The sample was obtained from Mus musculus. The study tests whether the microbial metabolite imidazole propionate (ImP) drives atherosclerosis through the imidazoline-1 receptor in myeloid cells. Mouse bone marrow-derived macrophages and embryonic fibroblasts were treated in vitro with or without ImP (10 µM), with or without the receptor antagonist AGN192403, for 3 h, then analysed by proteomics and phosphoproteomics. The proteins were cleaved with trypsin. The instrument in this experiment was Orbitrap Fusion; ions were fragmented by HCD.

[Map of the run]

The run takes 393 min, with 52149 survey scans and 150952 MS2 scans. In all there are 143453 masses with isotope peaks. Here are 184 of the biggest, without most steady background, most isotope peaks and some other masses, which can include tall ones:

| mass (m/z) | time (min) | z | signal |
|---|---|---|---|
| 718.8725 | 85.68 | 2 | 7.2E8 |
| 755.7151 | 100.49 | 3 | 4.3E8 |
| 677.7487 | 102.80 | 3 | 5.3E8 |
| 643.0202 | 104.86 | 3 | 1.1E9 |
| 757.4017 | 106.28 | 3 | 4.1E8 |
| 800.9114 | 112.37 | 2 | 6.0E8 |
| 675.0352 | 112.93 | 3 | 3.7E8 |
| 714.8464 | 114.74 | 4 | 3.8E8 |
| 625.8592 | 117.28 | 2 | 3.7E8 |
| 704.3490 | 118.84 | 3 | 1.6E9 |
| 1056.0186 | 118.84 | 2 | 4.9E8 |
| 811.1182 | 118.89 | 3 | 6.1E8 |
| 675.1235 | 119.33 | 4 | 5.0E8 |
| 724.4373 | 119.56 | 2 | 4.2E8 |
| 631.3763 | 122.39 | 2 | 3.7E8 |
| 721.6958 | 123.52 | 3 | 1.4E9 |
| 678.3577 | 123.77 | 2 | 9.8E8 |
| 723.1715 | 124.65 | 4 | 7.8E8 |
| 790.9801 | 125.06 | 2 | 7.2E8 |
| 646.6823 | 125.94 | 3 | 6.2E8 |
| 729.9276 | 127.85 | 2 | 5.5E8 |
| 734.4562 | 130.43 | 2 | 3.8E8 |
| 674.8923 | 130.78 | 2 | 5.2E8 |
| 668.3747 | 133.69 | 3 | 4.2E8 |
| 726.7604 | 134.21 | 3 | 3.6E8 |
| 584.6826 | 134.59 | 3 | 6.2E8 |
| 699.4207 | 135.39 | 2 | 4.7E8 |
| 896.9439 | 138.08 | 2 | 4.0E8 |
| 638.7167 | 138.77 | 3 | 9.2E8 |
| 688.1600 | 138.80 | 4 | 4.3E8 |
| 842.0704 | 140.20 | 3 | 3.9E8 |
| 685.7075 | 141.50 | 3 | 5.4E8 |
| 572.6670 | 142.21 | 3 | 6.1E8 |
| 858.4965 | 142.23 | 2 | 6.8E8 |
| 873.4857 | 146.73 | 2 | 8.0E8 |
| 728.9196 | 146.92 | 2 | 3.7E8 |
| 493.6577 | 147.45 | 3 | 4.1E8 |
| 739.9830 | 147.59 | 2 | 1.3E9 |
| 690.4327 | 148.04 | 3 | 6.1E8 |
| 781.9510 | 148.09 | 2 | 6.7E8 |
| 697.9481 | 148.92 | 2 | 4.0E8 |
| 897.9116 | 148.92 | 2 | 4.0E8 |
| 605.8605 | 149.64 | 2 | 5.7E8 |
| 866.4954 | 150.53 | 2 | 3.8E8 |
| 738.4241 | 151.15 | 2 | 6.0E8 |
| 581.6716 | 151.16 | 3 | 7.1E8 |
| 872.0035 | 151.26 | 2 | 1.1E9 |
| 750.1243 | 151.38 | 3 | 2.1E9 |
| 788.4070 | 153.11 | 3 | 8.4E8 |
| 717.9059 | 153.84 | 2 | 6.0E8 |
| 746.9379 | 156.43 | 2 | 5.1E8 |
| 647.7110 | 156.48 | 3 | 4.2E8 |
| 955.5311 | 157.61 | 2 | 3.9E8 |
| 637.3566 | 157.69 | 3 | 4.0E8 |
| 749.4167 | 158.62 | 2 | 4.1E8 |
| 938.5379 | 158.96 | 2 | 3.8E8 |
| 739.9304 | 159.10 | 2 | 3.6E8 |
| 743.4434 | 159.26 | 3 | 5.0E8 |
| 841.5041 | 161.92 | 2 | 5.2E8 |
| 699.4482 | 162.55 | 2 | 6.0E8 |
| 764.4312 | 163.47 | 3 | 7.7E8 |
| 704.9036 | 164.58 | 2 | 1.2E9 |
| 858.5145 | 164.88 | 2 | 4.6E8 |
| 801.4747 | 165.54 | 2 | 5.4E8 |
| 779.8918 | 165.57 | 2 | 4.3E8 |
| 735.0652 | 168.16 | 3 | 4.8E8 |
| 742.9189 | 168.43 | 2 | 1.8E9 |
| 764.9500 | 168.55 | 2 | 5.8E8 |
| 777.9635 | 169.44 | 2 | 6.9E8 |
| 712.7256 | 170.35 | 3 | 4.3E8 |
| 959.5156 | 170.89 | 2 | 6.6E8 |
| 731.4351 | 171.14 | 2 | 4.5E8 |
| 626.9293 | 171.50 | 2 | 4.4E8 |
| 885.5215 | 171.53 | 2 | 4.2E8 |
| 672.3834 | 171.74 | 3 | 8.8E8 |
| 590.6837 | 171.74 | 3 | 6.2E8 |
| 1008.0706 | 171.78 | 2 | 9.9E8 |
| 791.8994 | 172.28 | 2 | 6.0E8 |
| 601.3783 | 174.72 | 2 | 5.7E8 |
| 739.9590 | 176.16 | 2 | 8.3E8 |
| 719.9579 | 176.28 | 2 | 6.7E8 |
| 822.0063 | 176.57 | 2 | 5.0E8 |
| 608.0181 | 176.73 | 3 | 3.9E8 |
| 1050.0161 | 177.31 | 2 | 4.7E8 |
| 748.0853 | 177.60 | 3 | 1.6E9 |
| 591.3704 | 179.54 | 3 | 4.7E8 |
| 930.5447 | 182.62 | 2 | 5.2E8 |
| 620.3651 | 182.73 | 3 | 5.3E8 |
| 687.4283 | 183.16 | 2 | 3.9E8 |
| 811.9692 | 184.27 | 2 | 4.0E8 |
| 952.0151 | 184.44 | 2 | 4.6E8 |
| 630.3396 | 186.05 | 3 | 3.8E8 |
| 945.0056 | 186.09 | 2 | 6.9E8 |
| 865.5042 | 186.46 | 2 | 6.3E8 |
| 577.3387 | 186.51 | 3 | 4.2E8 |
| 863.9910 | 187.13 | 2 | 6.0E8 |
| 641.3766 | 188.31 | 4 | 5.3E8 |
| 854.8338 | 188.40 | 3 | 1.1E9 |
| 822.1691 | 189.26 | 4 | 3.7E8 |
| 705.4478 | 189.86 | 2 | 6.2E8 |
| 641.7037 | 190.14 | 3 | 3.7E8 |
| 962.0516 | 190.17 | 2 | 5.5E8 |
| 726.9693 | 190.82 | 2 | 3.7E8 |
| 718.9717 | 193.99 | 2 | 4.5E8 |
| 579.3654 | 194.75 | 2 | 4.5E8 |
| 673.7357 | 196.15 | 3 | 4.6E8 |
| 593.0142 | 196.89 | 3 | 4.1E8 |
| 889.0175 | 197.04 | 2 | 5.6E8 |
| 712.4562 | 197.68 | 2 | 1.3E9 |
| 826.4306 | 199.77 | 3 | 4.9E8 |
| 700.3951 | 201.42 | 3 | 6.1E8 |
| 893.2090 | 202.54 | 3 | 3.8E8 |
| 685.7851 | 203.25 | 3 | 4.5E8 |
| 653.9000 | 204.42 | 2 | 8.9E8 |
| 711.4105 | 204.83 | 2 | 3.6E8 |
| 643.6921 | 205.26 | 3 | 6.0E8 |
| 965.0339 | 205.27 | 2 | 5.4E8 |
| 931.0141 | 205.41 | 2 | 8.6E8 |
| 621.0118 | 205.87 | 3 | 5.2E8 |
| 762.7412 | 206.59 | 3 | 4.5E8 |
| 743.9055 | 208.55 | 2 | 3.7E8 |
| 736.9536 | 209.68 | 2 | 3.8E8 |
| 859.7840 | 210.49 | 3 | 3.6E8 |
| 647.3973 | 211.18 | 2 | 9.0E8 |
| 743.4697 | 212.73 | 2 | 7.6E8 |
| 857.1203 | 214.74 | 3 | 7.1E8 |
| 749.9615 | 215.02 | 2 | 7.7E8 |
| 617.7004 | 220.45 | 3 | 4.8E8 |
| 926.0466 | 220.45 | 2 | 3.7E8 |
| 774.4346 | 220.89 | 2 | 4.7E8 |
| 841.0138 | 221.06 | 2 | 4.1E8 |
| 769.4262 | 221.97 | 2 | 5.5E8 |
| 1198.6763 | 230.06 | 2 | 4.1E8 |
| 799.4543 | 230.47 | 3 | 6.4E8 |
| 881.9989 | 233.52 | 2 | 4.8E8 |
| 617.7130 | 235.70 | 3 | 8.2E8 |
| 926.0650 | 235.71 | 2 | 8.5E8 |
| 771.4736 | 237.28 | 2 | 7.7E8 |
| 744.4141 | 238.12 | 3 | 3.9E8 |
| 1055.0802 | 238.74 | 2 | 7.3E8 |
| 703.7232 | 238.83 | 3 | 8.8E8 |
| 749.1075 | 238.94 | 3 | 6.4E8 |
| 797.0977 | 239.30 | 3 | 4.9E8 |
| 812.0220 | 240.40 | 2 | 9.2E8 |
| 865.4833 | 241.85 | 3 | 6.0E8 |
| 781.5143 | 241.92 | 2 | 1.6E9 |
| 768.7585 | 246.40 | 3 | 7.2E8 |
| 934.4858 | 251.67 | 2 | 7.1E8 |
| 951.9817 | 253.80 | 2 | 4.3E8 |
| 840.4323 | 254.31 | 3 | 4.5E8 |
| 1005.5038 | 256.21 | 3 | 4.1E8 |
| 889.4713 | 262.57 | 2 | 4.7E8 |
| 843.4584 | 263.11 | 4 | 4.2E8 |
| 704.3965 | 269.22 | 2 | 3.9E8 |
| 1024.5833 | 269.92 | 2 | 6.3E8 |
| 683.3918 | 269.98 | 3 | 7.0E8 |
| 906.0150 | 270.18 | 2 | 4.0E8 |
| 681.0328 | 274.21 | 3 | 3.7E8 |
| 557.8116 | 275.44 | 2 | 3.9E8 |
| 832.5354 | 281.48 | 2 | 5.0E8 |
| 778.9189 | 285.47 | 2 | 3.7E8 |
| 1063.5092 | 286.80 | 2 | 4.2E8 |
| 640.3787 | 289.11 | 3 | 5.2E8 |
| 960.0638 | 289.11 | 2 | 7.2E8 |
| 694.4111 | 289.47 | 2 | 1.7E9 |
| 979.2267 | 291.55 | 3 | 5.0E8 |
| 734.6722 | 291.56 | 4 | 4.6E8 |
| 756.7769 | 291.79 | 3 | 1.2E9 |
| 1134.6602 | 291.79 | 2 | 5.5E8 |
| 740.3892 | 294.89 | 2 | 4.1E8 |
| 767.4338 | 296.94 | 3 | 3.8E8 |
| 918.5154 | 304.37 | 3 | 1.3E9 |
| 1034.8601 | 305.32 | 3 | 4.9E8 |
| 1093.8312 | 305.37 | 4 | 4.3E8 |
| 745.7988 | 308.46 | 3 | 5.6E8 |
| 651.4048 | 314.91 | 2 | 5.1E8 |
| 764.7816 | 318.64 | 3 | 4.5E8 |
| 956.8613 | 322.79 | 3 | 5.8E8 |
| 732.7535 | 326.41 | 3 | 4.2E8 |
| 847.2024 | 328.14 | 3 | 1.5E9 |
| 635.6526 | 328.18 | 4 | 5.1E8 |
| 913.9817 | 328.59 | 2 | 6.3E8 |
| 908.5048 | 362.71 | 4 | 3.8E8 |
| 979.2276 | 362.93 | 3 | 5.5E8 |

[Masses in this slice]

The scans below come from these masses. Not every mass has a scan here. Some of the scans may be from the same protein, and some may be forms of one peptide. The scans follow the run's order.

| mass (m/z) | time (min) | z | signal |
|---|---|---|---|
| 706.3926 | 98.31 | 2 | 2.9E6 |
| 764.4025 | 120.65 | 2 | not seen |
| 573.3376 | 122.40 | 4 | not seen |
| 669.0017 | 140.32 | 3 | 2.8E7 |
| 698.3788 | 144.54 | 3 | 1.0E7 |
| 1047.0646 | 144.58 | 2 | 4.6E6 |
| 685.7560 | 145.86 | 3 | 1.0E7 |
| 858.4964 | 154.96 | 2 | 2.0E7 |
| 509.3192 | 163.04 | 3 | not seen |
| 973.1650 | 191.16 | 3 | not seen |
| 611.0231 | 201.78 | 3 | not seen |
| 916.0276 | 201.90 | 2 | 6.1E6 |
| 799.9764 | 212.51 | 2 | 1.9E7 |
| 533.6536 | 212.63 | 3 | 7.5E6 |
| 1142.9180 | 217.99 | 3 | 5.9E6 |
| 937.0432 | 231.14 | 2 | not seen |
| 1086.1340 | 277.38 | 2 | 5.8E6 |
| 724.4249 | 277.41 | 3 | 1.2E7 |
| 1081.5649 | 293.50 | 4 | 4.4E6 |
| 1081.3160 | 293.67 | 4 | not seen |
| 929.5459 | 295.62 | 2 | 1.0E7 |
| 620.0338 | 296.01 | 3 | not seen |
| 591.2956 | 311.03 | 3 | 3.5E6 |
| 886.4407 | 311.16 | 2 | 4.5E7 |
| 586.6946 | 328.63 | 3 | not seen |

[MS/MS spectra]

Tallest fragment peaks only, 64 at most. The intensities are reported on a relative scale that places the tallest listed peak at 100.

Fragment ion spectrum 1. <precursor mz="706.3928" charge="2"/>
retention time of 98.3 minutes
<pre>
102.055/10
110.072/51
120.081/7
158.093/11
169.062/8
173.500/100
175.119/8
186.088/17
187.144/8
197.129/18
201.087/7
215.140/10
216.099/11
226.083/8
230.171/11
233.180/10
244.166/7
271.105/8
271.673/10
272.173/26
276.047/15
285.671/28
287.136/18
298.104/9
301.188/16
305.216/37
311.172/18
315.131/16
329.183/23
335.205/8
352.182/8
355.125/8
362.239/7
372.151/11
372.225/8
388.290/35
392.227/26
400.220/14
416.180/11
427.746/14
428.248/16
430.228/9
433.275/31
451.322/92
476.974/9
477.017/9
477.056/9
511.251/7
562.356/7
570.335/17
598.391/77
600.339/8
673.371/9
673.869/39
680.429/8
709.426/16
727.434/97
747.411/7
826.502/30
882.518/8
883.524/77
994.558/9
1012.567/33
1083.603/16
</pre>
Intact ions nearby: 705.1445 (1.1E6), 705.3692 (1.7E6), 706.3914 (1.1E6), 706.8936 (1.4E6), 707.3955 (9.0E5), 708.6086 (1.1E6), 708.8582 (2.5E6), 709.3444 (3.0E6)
Assignments:
* 451.322 = y1
* 598.391 = y2
* 727.434 = y3
* 826.502 = y4
* 883.524 = y5
* 1012.567 = y6
* 1083.603 = y7
* 215.140 = b2
* 329.183 = b3
* 400.220 = b4
* 709.426 = y3-H2O
* 994.558 = y6-H2O
* 197.129 = b2-H2O
* 311.172 = b3-H2O
* 511.251 = b5-H2O
* 187.144 = a2
* 301.188 = a3
* 372.225 = a4
* 158.093 = int. NA-CO
* 186.088 = int. NA
* 201.087 = int. AE
* 216.099 = int. TN
* 287.136 = int. TNA
* 315.131 = int. NAE
* 372.151 = int. NAEG
* 416.180 = int. TNAE
* 102.055 = imm. E
* 120.081 = imm. F
* 305.216 = whole tag
Peptide call: LTNAEGVEFK(+304.21)
Estimated probability: 99%
Other candidates: none in contention

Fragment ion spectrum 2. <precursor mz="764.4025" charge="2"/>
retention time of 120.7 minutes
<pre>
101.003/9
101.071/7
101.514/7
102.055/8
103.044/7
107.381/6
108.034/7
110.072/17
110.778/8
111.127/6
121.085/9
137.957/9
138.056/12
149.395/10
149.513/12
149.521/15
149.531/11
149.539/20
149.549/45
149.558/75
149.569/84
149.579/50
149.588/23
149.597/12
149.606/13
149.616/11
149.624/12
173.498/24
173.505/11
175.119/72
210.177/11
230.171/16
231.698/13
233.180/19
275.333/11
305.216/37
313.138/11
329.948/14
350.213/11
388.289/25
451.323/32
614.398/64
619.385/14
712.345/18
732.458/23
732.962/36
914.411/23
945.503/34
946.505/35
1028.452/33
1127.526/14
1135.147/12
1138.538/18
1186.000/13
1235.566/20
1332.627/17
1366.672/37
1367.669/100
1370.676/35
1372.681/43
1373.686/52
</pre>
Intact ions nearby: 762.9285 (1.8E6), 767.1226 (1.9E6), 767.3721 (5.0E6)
Assignments:
* 175.119 = y1
* 614.398 = y5
* 945.503 = y8
* 712.345 = b3
* 914.411 = b5
* 1028.452 = b6
* 1127.526 = b7
* 102.055 = imm. E
* 305.216 = whole tag
* 946.505 = y8 13C
Peptide call: (+304.21)-YDESDNVLIR
Estimated probability: 99%
Other candidates: none in contention

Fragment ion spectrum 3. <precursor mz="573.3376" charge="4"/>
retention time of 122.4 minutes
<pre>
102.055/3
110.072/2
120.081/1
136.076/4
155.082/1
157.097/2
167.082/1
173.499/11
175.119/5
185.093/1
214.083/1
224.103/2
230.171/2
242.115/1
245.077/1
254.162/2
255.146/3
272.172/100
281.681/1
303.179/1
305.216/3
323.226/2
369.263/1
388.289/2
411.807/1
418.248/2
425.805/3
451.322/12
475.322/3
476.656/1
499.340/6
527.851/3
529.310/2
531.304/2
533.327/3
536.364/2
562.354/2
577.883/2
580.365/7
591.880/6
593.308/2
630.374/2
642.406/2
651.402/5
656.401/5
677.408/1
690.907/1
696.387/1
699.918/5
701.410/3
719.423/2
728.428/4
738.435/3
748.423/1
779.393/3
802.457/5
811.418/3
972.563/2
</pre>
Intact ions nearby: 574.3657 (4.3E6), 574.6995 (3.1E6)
Assignments:
* 451.322 = y1
* 580.365 = y2
* 651.402 = y3
* 738.435 = y4
* 418.248 = y5++
* 369.263 = b1++
* 425.805 = b2++
* 499.340 = b3++
* 527.851 = b4++
* 591.880 = b5++
* 656.401 = b6++
* 699.918 = b7++
* 728.428 = b8++
* 562.354 = y2-H2O
* 281.681 = y2-H2O++
* 690.907 = b7-H2O++
* 719.423 = b8-H2O++
* 224.103 = int. SGP-H2O
* 242.115 = int. SGP
* 102.055 = imm. E
* 120.081 = imm. F
* 305.216 = whole tag
Peptide call: (+304.21)-K(+304.21)LFGQESGPSAEK(+304.21)
Estimated probability: 99%
Other candidates: none in contention

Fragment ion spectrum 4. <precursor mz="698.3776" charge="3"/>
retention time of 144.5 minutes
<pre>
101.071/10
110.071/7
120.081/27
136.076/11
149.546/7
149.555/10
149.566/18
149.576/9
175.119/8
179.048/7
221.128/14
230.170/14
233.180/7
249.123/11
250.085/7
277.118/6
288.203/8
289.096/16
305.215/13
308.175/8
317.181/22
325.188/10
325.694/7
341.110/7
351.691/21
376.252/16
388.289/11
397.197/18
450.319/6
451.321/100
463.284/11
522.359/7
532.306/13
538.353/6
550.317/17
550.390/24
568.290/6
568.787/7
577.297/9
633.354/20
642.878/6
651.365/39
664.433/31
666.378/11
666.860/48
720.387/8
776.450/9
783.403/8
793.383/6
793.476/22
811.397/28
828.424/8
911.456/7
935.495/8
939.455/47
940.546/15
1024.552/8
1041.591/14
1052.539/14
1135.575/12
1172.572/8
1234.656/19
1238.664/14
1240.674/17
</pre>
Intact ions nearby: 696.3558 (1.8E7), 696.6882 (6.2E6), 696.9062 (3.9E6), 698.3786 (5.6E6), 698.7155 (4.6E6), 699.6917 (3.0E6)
Assignments:
* 451.321 = y1
* 550.390 = y2
* 664.433 = y3
* 793.476 = y4
* 940.546 = y5
* 1041.591 = y6
* 376.252 = b1
* 463.284 = b2
* 550.317 = b3
* 651.365 = b4
* 811.397 = b5
* 939.455 = b6
* 1052.539 = b7
* 776.450 = y4-NH3
* 532.306 = b3-H2O
* 633.354 = b4-H2O
* 793.383 = b5-H2O
* 1135.575 = b8-H2O
* 783.403 = a5
* 911.456 = a6
* 221.128 = int. TF-CO
* 249.123 = int. TF
* 277.118 = int. FE
* 289.096 = int. C(+57.02)Q
* 101.071 = imm. Q
* 120.081 = imm. F
* 305.215 = whole tag
Peptide call: (+304.21)-ASSTC(+57.02)QLTFENVK(+304.21)
Estimated probability: 99%
Other candidates: none in contention

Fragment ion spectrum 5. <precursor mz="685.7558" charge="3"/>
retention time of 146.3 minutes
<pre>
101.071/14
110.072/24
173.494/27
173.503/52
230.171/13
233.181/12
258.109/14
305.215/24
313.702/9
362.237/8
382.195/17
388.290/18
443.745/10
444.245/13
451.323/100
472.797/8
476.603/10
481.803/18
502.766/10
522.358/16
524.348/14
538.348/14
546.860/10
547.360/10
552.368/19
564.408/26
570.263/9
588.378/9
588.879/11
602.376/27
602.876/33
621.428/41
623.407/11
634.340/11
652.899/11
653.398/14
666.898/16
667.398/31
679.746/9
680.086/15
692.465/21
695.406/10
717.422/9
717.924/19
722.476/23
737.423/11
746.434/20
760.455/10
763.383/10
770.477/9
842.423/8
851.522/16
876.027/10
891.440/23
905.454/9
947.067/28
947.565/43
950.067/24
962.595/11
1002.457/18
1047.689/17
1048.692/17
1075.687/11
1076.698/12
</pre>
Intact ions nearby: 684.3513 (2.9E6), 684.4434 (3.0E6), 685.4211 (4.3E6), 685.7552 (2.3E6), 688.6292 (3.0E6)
Assignments:
* 451.323 = y1
* 564.408 = y2
* 621.428 = y3
* 722.476 = y4
* 851.522 = y5
* 962.595 = b6
* 481.803 = b6++
* 1075.687 = b7
* 538.348 = b7++
* 602.376 = b8++
* 666.898 = b9++
* 717.422 = b10++
* 472.797 = b6-H2O++
* 737.423 = b11-NH3++
* 1047.689 = a7
* 679.746 = precursor-NH3+++
* 101.071 = imm. Q
* 305.215 = whole tag
* 602.876 = b8++ 13C
* 667.398 = b9++ 13C
* 680.086 = precursor-NH3+++ 13C
* 717.924 = b10++ 13C
* 1048.692 = a7 13C
* 1076.698 = b7 13C
Peptide call: (+304.21)-RLTVTSLQETGLK(+304.21) via the M+1 peak
Estimated probability: 90%
Other candidates: none in contention

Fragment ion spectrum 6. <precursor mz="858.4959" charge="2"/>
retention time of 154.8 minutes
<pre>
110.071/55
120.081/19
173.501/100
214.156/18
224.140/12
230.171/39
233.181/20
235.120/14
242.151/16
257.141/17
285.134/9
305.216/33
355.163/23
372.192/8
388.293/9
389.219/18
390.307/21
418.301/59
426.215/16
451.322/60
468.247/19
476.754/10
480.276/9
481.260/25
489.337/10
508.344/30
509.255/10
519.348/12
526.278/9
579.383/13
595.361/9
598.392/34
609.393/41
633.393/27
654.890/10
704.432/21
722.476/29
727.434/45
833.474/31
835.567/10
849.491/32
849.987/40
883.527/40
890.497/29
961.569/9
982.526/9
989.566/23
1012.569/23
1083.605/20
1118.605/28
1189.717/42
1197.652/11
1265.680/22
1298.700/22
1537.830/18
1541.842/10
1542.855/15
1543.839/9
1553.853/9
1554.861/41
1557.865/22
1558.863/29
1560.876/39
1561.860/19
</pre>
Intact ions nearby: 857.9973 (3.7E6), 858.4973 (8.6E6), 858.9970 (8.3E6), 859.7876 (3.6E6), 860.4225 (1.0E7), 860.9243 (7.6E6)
Against scan 1, the neutral mass is about 304.21 Da heavier. The peaks in common include that scan's y1, y2, y3, y5, y6 and y7. Moved by the same mass: that scan's b2 to 519.348, b3 to 633.393, b4 to 704.432.
Assignments:
* 451.322 = y1
* 598.392 = y2
* 727.434 = y3
* 883.527 = y5
* 1012.569 = y6
* 1083.605 = y7
* 1197.652 = y8
* 1298.700 = y9
* 418.301 = b1
* 519.348 = b2
* 633.393 = b3
* 704.432 = b4
* 833.474 = b5
* 890.497 = b6
* 989.566 = b7
* 1118.605 = b8
* 1265.680 = b9
* 390.307 = a1
* 961.569 = a7
* 849.491 = precursor-H2O++
* 849.987 = precursor-NH3++
* 120.081 = imm. F
* 305.216 = whole tag
Peptide call: (+304.21)-LTNAEGVEFK(+304.21)
Estimated probability: 99%
Other candidates: none in contention

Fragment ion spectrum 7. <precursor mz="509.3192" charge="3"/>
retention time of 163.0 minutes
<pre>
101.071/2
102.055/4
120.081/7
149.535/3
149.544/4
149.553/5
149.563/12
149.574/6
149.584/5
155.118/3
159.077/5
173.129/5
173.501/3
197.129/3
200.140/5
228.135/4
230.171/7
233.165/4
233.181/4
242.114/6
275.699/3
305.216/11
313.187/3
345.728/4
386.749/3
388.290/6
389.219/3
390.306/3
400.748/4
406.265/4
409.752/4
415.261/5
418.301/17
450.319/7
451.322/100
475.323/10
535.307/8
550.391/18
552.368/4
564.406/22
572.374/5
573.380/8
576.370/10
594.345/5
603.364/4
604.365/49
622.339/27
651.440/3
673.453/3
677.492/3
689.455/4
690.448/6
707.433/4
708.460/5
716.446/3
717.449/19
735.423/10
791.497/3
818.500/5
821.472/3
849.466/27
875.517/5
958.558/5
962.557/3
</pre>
Assignments:
* 451.322 = y1
* 550.391 = y2
* 275.699 = y2++
* 651.440 = y3
* 708.460 = y4
* 418.301 = b1
* 475.323 = b2
* 604.365 = b3
* 717.449 = b4
* 818.500 = b5
* 875.517 = b6
* 690.448 = y4-H2O
* 345.728 = y4-H2O++
* 791.497 = y5-H2O
* 958.558 = b7-H2O
* 390.306 = a1
* 576.370 = a3
* 689.455 = a4
* 159.077 = int. TG
* 102.055 = imm. E
* 305.216 = whole tag
Peptide call: (+304.21)-LGELTGTVK(+304.21)
Estimated probability: 99%
Other candidates: none in contention

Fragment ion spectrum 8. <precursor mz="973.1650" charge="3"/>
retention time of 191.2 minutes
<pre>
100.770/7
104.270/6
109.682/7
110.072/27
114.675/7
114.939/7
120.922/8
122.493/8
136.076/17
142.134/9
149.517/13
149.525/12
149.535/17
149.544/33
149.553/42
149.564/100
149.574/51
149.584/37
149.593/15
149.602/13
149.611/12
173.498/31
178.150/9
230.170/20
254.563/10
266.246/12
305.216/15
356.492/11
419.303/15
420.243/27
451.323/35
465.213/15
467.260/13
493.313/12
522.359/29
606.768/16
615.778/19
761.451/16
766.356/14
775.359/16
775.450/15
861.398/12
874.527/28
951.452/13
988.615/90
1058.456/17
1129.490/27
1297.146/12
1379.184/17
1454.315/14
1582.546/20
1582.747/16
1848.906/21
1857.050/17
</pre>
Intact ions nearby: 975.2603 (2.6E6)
Assignments:
* 451.323 = y1
* 522.359 = y2
* 988.615 = y6
* 420.243 = b1
* 766.356 = b3
* 1058.456 = b5
* 1129.490 = b6
* 761.451 = y4-NH3
* 874.527 = y5-NH3
* 467.260 = int. PIQQ
* 110.072 = imm. H
* 136.076 = imm. Y
* 305.216 = whole tag
Peptide call: (+304.21)-DWC(+57.02)YEATYSQLAHPIQQAK(+304.21)
Estimated probability: 90%
Other candidates: none in contention

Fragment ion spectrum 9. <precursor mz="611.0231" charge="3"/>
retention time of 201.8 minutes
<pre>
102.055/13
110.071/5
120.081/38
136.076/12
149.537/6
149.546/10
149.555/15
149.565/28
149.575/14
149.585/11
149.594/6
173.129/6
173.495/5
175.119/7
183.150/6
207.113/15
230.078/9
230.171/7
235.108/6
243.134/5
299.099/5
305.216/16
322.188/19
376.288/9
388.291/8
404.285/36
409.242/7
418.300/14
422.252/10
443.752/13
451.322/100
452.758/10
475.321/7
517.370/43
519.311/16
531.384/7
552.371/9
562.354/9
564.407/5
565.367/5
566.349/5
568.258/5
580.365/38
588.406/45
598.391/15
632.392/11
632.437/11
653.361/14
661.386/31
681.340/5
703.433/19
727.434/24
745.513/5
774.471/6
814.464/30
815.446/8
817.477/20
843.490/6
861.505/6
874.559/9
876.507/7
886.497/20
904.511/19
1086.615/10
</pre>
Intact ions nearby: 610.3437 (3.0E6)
Assignments:
* 451.322 = y1
* 580.365 = y2
* 727.434 = y3
* 814.464 = y4
* 404.285 = b1
* 517.370 = b2
* 588.406 = b3
* 703.433 = b4
* 817.477 = b5
* 904.511 = b6
* 562.354 = y2-H2O
* 886.497 = b6-H2O
* 1086.615 = b8-H2O
* 376.288 = a1
* 207.113 = int. SF-CO
* 230.078 = int. N(+0.98)N
* 235.108 = int. SF
* 102.055 = imm. E
* 120.081 = imm. F
* 305.216 = whole tag
Peptide call: (+304.21)-VLAN(+0.98)NSLSFEK(+304.21)
Estimated probability: 95%
Other candidates: none in contention

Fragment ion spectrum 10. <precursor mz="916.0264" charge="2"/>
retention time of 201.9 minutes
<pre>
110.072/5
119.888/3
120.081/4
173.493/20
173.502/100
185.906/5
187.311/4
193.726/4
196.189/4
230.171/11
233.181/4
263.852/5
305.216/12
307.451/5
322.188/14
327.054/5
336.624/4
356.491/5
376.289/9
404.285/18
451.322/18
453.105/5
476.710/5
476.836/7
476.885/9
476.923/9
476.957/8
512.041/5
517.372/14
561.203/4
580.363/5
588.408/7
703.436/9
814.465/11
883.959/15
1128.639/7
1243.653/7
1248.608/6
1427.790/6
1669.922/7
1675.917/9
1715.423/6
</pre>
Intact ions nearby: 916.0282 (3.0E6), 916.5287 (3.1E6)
The same neutral mass as scan 9, in a different charge state and at about the same time. Recurring here: that scan's b1, b2, b3, b4, y1, y2 and y4.
Assignments:
* 451.322 = y1
* 580.363 = y2
* 814.465 = y4
* 1128.639 = y7
* 1243.653 = y8
* 1427.790 = y10
* 404.285 = b1
* 517.372 = b2
* 588.408 = b3
* 703.436 = b4
* 376.289 = a1
* 120.081 = imm. F
* 305.216 = whole tag
Peptide call: (+304.21)-VLAN(+0.98)NSLSFEK(+304.21)
Estimated probability: 99%
Other candidates: none in contention

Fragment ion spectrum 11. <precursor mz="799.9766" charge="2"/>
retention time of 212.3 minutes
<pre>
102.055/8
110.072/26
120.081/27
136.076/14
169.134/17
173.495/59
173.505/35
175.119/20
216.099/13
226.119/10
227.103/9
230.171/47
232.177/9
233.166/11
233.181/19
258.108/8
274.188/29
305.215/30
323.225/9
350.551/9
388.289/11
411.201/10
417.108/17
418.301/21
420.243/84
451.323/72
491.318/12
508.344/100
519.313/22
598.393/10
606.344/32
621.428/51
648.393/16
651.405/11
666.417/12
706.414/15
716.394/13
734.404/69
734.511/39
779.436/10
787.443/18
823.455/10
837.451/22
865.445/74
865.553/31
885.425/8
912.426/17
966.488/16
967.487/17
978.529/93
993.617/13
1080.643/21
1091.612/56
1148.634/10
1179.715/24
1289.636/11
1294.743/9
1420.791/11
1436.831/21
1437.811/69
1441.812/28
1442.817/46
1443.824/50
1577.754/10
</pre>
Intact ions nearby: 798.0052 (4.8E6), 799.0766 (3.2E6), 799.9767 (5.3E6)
Assignments:
* 451.323 = y1
* 508.344 = y2
* 621.428 = y3
* 734.511 = y4
* 865.553 = y5
* 993.617 = y6
* 1080.643 = y7
* 1179.715 = y8
* 420.243 = b1
* 519.313 = b2
* 606.344 = b3
* 734.404 = b4
* 865.445 = b5
* 978.529 = b6
* 1091.612 = b7
* 1148.634 = b8
* 716.394 = b4-H2O
* 491.318 = a2
* 706.414 = a4
* 837.451 = a5
* 216.099 = int. SQ
* 305.215 = whole tag
Peptide call: (+304.21)-DVSQMLLGK(+304.21)
Estimated probability: 99%
Other candidates: none in contention

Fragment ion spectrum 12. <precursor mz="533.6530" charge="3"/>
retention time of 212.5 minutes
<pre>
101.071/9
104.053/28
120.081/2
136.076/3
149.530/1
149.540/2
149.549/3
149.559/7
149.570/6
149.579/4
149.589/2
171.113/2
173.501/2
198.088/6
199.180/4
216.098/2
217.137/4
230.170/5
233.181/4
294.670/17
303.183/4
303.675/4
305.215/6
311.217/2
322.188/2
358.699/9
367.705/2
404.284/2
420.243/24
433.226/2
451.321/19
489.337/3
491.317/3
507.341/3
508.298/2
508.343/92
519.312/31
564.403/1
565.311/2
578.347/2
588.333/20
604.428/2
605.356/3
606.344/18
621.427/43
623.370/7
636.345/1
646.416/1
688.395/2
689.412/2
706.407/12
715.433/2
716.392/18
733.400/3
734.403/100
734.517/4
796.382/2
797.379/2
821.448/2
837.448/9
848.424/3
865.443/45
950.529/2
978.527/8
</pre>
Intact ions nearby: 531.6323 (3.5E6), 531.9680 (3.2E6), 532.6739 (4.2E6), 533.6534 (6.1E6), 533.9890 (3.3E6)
Same neutral mass as scan 11, at another charge and at about the same time. Recurring here: that scan's b3, b4, b5, b6, y1, y2, y3 and y4.
Assignments:
* 451.321 = y1
* 508.343 = y2
* 621.427 = y3
* 311.217 = y3++
* 734.517 = y4
* 420.243 = b1
* 519.312 = b2
* 606.344 = b3
* 734.403 = b4
* 865.443 = b5
* 978.527 = b6
* 588.333 = b3-H2O
* 716.392 = b4-H2O
* 848.424 = b5-NH3
* 491.317 = a2
* 578.347 = a3
* 706.407 = a4
* 837.448 = a5
* 950.529 = a6
* 171.113 = int. LG
* 198.088 = int. SQ-H2O
* 216.098 = int. SQ
* 101.071 = imm. Q
* 104.053 = imm. M
* 305.215 = whole tag
Peptide call: (+304.21)-DVSQMLLGK(+304.21)
Estimated probability: 99%
Other candidates: none in contention

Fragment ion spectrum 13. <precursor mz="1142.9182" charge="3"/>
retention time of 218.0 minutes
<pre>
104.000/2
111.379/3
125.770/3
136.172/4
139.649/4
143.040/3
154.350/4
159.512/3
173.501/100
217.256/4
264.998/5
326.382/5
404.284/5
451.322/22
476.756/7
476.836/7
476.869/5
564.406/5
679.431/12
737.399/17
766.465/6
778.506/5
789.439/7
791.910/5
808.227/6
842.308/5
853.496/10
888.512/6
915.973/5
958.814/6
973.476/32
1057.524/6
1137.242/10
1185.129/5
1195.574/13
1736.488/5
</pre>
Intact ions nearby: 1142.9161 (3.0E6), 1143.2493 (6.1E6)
Assignments:
* 451.322 = y1
* 564.406 = y2
* 679.431 = y3
* 766.465 = y4
* 853.496 = y5
* 737.399 = b10++
* 915.973 = b13++
* 973.476 = b14++
* 1195.574 = b18++
* 1057.524 = b16-H2O++
* 1137.242 = precursor-NH3+++
Peptide call: (+304.21)-SPQRPFPMIDENNDVSEEALSSDIK(+304.21)
Estimated probability: 90%
Other candidates: none in contention

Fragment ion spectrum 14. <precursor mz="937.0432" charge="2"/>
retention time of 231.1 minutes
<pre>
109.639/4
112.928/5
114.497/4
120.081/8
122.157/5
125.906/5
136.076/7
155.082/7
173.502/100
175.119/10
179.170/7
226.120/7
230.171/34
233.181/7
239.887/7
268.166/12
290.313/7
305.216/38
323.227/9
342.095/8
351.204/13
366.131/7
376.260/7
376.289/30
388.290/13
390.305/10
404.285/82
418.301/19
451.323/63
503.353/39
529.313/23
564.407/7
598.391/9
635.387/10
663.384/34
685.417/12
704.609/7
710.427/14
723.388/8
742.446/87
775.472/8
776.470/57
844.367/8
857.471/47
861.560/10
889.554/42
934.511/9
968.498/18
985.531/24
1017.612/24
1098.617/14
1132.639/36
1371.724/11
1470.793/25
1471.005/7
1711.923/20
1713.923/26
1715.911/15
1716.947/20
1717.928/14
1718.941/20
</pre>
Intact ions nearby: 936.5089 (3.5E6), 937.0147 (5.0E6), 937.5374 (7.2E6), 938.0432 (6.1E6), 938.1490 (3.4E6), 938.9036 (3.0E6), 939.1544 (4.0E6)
Assignments:
* 451.323 = y1
* 598.391 = y2
* 685.417 = y3
* 742.446 = y4
* 404.285 = b1
* 503.353 = b2
* 663.384 = b3
* 776.470 = b4
* 889.554 = b5
* 1017.612 = b6
* 376.289 = a1
* 635.387 = a3
* 861.560 = a5
* 120.081 = imm. F
* 305.216 = whole tag
Peptide call: (+304.21)-VVC(+57.02)LIQNGSFK(+304.21)
Estimated probability: 90%
Other candidates: none in contention

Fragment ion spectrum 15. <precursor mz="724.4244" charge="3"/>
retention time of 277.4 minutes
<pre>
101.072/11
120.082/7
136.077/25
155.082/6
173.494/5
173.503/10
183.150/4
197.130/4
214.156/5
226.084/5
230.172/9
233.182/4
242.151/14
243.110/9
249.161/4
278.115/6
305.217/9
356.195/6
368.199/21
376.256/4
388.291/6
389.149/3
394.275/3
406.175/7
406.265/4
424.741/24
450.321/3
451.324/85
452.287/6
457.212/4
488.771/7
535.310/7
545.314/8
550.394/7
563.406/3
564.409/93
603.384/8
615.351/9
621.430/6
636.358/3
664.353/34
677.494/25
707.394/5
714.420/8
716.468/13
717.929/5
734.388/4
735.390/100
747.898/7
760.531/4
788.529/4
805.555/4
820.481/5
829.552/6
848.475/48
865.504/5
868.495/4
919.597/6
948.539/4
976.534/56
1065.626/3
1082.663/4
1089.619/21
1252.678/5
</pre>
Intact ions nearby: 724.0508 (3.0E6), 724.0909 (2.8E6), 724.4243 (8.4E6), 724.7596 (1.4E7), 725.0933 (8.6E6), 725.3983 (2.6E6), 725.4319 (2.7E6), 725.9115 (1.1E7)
Assignments:
* 451.324 = y1
* 564.409 = y2
* 677.494 = y3
* 805.555 = y4
* 919.597 = y5
* 1082.663 = y6
* 406.265 = b1
* 535.310 = b2
* 664.353 = b3
* 735.390 = b4
* 848.475 = b5
* 976.534 = b6
* 1089.619 = b7
* 1252.678 = b8
* 788.529 = y4-NH3
* 1065.626 = y6-NH3
* 636.358 = a3
* 707.394 = a4
* 820.481 = a5
* 948.539 = a6
* 214.156 = int. LQ-CO
* 242.151 = int. LQ
* 243.110 = int. NQ
* 278.115 = int. YN
* 356.195 = int. NQI
* 406.175 = int. YNQ
* 101.072 = imm. Q
* 136.077 = imm. Y
* 305.217 = whole tag
Peptide call: (+304.21)-TEEALQLYNQIIK(+304.21)
Estimated probability: 99%
Other candidates: none in contention

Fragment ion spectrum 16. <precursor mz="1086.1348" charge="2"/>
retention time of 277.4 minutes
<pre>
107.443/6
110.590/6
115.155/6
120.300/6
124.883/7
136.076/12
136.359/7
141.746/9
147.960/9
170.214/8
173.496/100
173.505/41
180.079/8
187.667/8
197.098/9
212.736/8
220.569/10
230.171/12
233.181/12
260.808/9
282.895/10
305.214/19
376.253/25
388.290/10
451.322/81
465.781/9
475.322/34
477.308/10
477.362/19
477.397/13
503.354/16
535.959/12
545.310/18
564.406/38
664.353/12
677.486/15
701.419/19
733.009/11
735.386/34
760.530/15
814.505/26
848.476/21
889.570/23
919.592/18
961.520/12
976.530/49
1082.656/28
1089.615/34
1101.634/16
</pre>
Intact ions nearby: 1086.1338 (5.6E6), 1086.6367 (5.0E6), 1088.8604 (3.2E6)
The same neutral mass as scan 15, at another charge and at about the same time. The peaks in common include scan 15's b5, b6, b7, y1, y2, y3, y5 and y6.
Assignments:
* 451.322 = y1
* 564.406 = y2
* 677.486 = y3
* 919.592 = y5
* 1082.656 = y6
* 664.353 = b3
* 735.386 = b4
* 848.476 = b5
* 976.530 = b6
* 1089.615 = b7
* 136.076 = imm. Y
* 305.214 = whole tag
Peptide call: (+304.21)-TEEALQLYNQIIK(+304.21)
Estimated probability: 99%
Other candidates: none in contention

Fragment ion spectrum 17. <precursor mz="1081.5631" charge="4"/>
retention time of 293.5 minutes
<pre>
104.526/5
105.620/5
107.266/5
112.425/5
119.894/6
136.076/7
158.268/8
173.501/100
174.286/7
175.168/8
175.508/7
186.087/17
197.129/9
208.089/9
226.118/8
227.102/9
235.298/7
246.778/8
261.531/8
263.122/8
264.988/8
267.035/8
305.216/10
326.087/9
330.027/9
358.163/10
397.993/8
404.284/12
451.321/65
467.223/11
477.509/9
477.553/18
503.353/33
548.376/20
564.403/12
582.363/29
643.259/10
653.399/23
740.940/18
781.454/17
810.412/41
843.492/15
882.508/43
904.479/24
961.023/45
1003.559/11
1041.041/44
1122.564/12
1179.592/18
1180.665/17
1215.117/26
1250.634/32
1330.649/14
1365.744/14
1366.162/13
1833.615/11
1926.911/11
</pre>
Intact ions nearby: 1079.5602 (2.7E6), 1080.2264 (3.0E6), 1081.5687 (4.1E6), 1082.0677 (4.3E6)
Assignments:
* 451.321 = y1
* 582.363 = y2
* 653.399 = y3
* 781.454 = y4
* 882.508 = y5
* 1180.665 = y8
* 1365.744 = y10
* 404.284 = b1
* 503.353 = b2
* 843.492 = b5
* 904.479 = b14++
* 961.023 = b15++
* 1041.041 = b16++
* 1122.564 = b17++
* 1179.592 = b18++
* 1215.117 = b19++
* 1250.634 = b20++
* 1330.649 = b21++
* 1366.162 = b22++
* 186.087 = int. NA
* 197.129 = int. VP
* 227.102 = int. PE
* 136.076 = imm. Y
* 305.216 = whole tag
Peptide call: (+304.21)-VVPENLGLQEGTHELC(+57.02)YNAAC(+57.02)ALIGQGQLTQAMK(+304.21) via the M+1 peak
Estimated probability: 99%
Other candidates: none in contention

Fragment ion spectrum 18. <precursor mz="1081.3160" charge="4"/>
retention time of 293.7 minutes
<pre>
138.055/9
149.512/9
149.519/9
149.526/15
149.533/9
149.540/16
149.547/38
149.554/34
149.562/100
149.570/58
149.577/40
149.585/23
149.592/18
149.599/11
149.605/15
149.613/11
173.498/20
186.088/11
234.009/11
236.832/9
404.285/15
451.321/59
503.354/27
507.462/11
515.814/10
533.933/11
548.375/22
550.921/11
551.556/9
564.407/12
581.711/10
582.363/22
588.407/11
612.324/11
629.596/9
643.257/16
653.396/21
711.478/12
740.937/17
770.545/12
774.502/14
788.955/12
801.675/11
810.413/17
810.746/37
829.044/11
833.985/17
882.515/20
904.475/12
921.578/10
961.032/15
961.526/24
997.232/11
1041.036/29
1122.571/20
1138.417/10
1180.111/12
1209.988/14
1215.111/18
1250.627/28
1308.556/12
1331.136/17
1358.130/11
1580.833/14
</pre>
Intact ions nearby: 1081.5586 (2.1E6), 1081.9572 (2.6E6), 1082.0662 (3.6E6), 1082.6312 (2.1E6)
Assignments:
* 451.321 = y1
* 582.363 = y2
* 653.396 = y3
* 882.515 = y5
* 404.285 = b1
* 503.354 = b2
* 904.475 = b14++
* 961.032 = b15++
* 1041.036 = b16++
* 1122.571 = b17++
* 1215.111 = b19++
* 1250.627 = b20++
* 961.526 = b15++ 13C
Peptide call: (+304.21)-VVPENLGLQEGTHELC(+57.02)YNAAC(+57.02)ALIGQGQLTQAMK(+304.21)
Estimated probability: 90%
Other candidates: none in contention

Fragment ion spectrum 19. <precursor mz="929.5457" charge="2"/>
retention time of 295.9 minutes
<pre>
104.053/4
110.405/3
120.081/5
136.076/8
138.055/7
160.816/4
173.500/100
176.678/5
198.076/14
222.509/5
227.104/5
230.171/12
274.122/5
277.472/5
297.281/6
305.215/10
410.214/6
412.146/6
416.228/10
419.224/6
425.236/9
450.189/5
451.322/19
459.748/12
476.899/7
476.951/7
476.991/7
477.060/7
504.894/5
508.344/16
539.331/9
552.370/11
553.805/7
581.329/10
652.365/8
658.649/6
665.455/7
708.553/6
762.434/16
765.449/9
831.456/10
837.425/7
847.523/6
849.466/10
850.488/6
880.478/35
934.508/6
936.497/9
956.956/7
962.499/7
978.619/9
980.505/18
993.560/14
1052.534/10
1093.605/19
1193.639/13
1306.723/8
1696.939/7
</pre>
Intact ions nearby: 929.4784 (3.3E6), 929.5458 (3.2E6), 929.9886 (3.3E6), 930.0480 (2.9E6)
Assignments:
* 451.322 = y1
* 552.370 = y2
* 665.455 = y3
* 978.619 = y6
* 581.329 = b2
* 652.365 = b3
* 765.449 = b4
* 880.478 = b5
* 993.560 = b6
* 1193.639 = b8
* 1306.723 = b9
* 847.523 = y5-H2O
* 120.081 = imm. F
* 305.215 = whole tag
Peptide call: (+304.21)-FEALDLAELTK(+304.21)
Estimated probability: 99%
Other candidates: none in contention

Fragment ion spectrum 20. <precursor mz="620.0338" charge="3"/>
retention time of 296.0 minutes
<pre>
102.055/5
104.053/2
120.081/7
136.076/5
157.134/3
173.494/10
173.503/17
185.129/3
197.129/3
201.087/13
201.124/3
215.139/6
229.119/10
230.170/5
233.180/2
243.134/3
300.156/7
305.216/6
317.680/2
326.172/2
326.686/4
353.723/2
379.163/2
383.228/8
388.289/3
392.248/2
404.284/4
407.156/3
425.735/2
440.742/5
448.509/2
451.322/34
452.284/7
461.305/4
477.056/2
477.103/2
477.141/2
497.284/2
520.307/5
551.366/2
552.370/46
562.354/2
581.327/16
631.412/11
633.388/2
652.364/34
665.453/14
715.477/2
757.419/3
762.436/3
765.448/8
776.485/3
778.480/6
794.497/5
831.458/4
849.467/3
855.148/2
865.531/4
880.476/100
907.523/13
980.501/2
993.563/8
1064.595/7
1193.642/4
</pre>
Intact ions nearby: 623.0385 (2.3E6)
The same neutral mass as scan 19, in a different charge state and at about the same time. Recurring here: scan 19's b3, b4, b5, b6, b8, y1, y2 and y3.
Assignments:
* 451.322 = y1
* 552.370 = y2
* 665.453 = y3
* 794.497 = y4
* 865.531 = y5
* 452.284 = b1
* 581.327 = b2
* 652.364 = b3
* 765.448 = b4
* 880.476 = b5
* 993.563 = b6
* 1064.595 = b7
* 1193.642 = b8
* 776.485 = y4-H2O
* 157.134 = int. AL-CO
* 185.129 = int. AL
* 197.129 = int. LT-H2O
* 201.087 = int. EA
* 201.124 = int. LD-CO
* 215.139 = int. LT
* 229.119 = int. LD
* 243.134 = int. EL
* 300.156 = int. ALD
* 102.055 = imm. E
* 120.081 = imm. F
* 305.216 = whole tag
Peptide call: (+304.21)-FEALDLAELTK(+304.21)
Estimated probability: 99%
Other candidates: none in contention

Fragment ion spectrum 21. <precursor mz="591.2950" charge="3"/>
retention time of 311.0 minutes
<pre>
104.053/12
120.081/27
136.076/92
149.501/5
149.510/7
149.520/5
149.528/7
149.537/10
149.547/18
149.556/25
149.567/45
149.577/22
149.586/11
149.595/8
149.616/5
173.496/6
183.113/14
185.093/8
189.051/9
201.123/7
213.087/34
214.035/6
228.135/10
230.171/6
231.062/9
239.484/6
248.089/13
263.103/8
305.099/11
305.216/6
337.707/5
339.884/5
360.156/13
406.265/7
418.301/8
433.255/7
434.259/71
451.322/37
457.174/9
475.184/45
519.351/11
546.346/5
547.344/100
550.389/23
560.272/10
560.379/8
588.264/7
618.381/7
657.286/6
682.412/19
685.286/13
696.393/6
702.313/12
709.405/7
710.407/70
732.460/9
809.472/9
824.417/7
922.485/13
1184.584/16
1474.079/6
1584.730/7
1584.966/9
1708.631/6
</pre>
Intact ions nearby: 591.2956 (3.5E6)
Assignments:
* 248.089 = y2
* 434.259 = b1
* 547.344 = b2
* 710.407 = b3
* 922.485 = b5
* 1184.584 = b7
* 231.062 = y2-NH3
* 406.265 = a1
* 519.351 = a2
* 682.412 = a3
* 185.093 = int. PD-CO
* 213.087 = int. PD
* 228.135 = int. LN
* 263.103 = int. DF
* 360.156 = int. PDF
* 475.184 = int. PDFD
* 588.264 = int. PDFDL
* 702.313 = int. PDFDLN
* 120.081 = imm. F
* 136.076 = imm. Y
* 305.216 = whole tag
Peptide call: (+304.21)-ELYPDFDLNLND
Estimated probability: 99%
Other candidates: none in contention

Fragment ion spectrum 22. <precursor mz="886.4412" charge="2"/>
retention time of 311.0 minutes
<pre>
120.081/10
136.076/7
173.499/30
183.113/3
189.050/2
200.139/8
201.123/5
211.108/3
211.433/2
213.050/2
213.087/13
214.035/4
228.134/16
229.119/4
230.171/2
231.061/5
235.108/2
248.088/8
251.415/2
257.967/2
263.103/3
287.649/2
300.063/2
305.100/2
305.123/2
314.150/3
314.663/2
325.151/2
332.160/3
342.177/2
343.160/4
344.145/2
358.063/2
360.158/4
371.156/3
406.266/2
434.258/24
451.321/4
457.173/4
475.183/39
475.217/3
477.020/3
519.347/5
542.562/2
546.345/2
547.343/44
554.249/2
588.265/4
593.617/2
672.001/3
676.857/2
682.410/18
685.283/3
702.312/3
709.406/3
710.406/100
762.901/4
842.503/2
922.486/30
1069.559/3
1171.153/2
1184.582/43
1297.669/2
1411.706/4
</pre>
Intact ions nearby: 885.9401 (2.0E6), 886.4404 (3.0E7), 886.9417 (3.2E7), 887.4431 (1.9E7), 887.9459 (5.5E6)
The same neutral mass as scan 21, at another charge and at about the same time. Shared peaks include that scan's b1, b2, b3, b5, b7 and y2.
Assignments:
* 248.088 = y2
* 475.217 = y4
* 434.258 = b1
* 547.343 = b2
* 710.406 = b3
* 922.486 = b5
* 1069.559 = b6
* 1184.582 = b7
* 1297.669 = b8
* 1411.706 = b9
* 231.061 = y2-NH3
* 343.160 = y3-H2O
* 344.145 = y3-NH3
* 406.266 = a1
* 519.347 = a2
* 682.410 = a3
* 200.139 = int. LN-CO
* 201.123 = int. DL-CO
* 213.087 = int. PD
* 228.134 = int. LN
* 229.119 = int. DL
* 235.108 = int. DF-CO
* 263.103 = int. DF
* 342.177 = int. NLN
* 360.158 = int. PDF
* 475.183 = int. PDFD
* 588.265 = int. PDFDL
* 702.312 = int. PDFDLN
* 120.081 = imm. F
* 136.076 = imm. Y
Peptide call: (+304.21)-ELYPDFDLNLND
Estimated probability: 99%
Other candidates: none in contention

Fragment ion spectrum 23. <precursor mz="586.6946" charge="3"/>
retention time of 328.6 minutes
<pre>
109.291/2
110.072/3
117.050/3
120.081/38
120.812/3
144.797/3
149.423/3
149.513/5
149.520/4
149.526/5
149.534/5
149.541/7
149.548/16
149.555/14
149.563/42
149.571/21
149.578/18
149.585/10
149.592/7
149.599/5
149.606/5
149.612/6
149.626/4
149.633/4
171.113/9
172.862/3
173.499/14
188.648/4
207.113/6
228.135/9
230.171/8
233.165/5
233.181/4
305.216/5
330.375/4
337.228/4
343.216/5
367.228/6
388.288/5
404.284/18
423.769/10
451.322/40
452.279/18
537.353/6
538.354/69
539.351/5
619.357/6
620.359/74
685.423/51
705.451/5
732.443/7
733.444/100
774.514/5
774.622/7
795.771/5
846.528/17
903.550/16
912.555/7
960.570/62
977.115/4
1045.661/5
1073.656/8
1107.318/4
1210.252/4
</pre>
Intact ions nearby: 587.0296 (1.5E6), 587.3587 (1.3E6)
Assignments:
* 451.322 = y1
* 538.354 = y2
* 685.423 = y3
* 343.216 = y3++
* 912.555 = y6
* 404.284 = b1
* 620.359 = b3
* 733.444 = b4
* 846.528 = b5
* 903.550 = b6
* 960.570 = b7
* 1073.656 = b8
* 705.451 = a4
* 1045.661 = a8
* 171.113 = int. LG
* 228.135 = int. LGG
* 120.081 = imm. F
* 305.216 = whole tag
Peptide call: (+304.21)-VTDLLGGLFSK(+304.21)
Estimated probability: 99%
Other candidates: none in contention

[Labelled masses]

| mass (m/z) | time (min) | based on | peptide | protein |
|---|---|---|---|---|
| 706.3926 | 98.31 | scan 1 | LTNAEGVEFK(+304.21) | Srp72 |
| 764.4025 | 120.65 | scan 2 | (+304.21)-YDESDNVLIR | Timm44 |
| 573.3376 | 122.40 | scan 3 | (+304.21)-K(+304.21)LFGQESGPSAEK(+304.21) | Fundc2 |
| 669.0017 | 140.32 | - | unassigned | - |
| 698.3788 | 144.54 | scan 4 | (+304.21)-ASSTC(+57.02)QLTFENVK(+304.21) | Acadsb |
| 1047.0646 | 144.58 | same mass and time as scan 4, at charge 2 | (+304.21)-ASSTC(+57.02)QLTFENVK(+304.21) | Acadsb |
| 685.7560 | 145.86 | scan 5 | (+304.21)-RLTVTSLQETGLK(+304.21) via the M+1 peak | Flnc |
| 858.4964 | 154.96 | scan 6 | (+304.21)-LTNAEGVEFK(+304.21) | Srp72 |
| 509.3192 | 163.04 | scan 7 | (+304.21)-LGELTGTVK(+304.21) | Timm44 |
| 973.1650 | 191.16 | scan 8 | (+304.21)-DWC(+57.02)YEATYSQLAHPIQQAK(+304.21) | Timm44 |
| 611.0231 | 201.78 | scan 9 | (+304.21)-VLAN(+0.98)NSLSFEK(+304.21) | Srp72 |
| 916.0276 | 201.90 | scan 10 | (+304.21)-VLAN(+0.98)NSLSFEK(+304.21) | Srp72 |
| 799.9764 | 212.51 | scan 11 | (+304.21)-DVSQMLLGK(+304.21) | Swi5 (or a close relative) |
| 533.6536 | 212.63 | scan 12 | (+304.21)-DVSQMLLGK(+304.21) | Swi5 (or a close relative) |
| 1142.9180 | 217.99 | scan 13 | (+304.21)-SPQRPFPMIDENNDVSEEALSSDIK(+304.21) | Swi5 (or a close relative) |
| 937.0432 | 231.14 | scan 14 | (+304.21)-VVC(+57.02)LIQNGSFK(+304.21) | Srp72 |
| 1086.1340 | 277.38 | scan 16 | (+304.21)-TEEALQLYNQIIK(+304.21) | Srp72 |
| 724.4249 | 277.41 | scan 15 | (+304.21)-TEEALQLYNQIIK(+304.21) | Srp72 |
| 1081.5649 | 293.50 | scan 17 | (+304.21)-VVPENLGLQEGTHELC(+57.02)YNAAC(+57.02)ALIGQGQLTQAMK(+304.21) via the M+1 peak | Srp72 |
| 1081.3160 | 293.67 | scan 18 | (+304.21)-VVPENLGLQEGTHELC(+57.02)YNAAC(+57.02)ALIGQGQLTQAMK(+304.21) | Srp72 |
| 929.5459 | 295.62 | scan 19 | (+304.21)-FEALDLAELTK(+304.21) | Fundc2 |
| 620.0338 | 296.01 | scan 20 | (+304.21)-FEALDLAELTK(+304.21) | Fundc2 |
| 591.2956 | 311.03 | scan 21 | (+304.21)-ELYPDFDLNLND | Swi5 (or a close relative) |
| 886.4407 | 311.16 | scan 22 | (+304.21)-ELYPDFDLNLND | Swi5 (or a close relative) |
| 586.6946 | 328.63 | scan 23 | (+304.21)-VTDLLGGLFSK(+304.21) | Timm44 |

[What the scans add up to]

- Scans 1, 6, 9, 10, 14, 15, 16, 17 and 18: 5 peptides of Signal recognition particle subunit SRP72 (Srp72, F8VQC1). These scans cover residues 52-62, 74-84, 164-197, 242-254 and 288-297 of its 671 residues.
- Scans 2, 7, 8 and 23: 4 peptides of Mitochondrial import inner membrane translocase subunit TIM44 (Timm44, O35857). These scans cover residues 122-130, 265-274, 283-293 and 341-359 of its 452 residues.
- Scans 3, 19 and 20: 2 peptides of FUN14 domain-containing protein 2 (Fundc2, Q9D6K8). These scans cover residues 13-23 and 30-42 of its 151 residues.
- Scans 11, 12, 13, 21 and 22: 3 peptides of Isoform 2 of DNA repair protein SWI5 homolog (Swi5, Q8K3D3-2). These scans cover residues 26-50, 91-99 and 110-121 of its 121 residues. Each could also come from a close relative.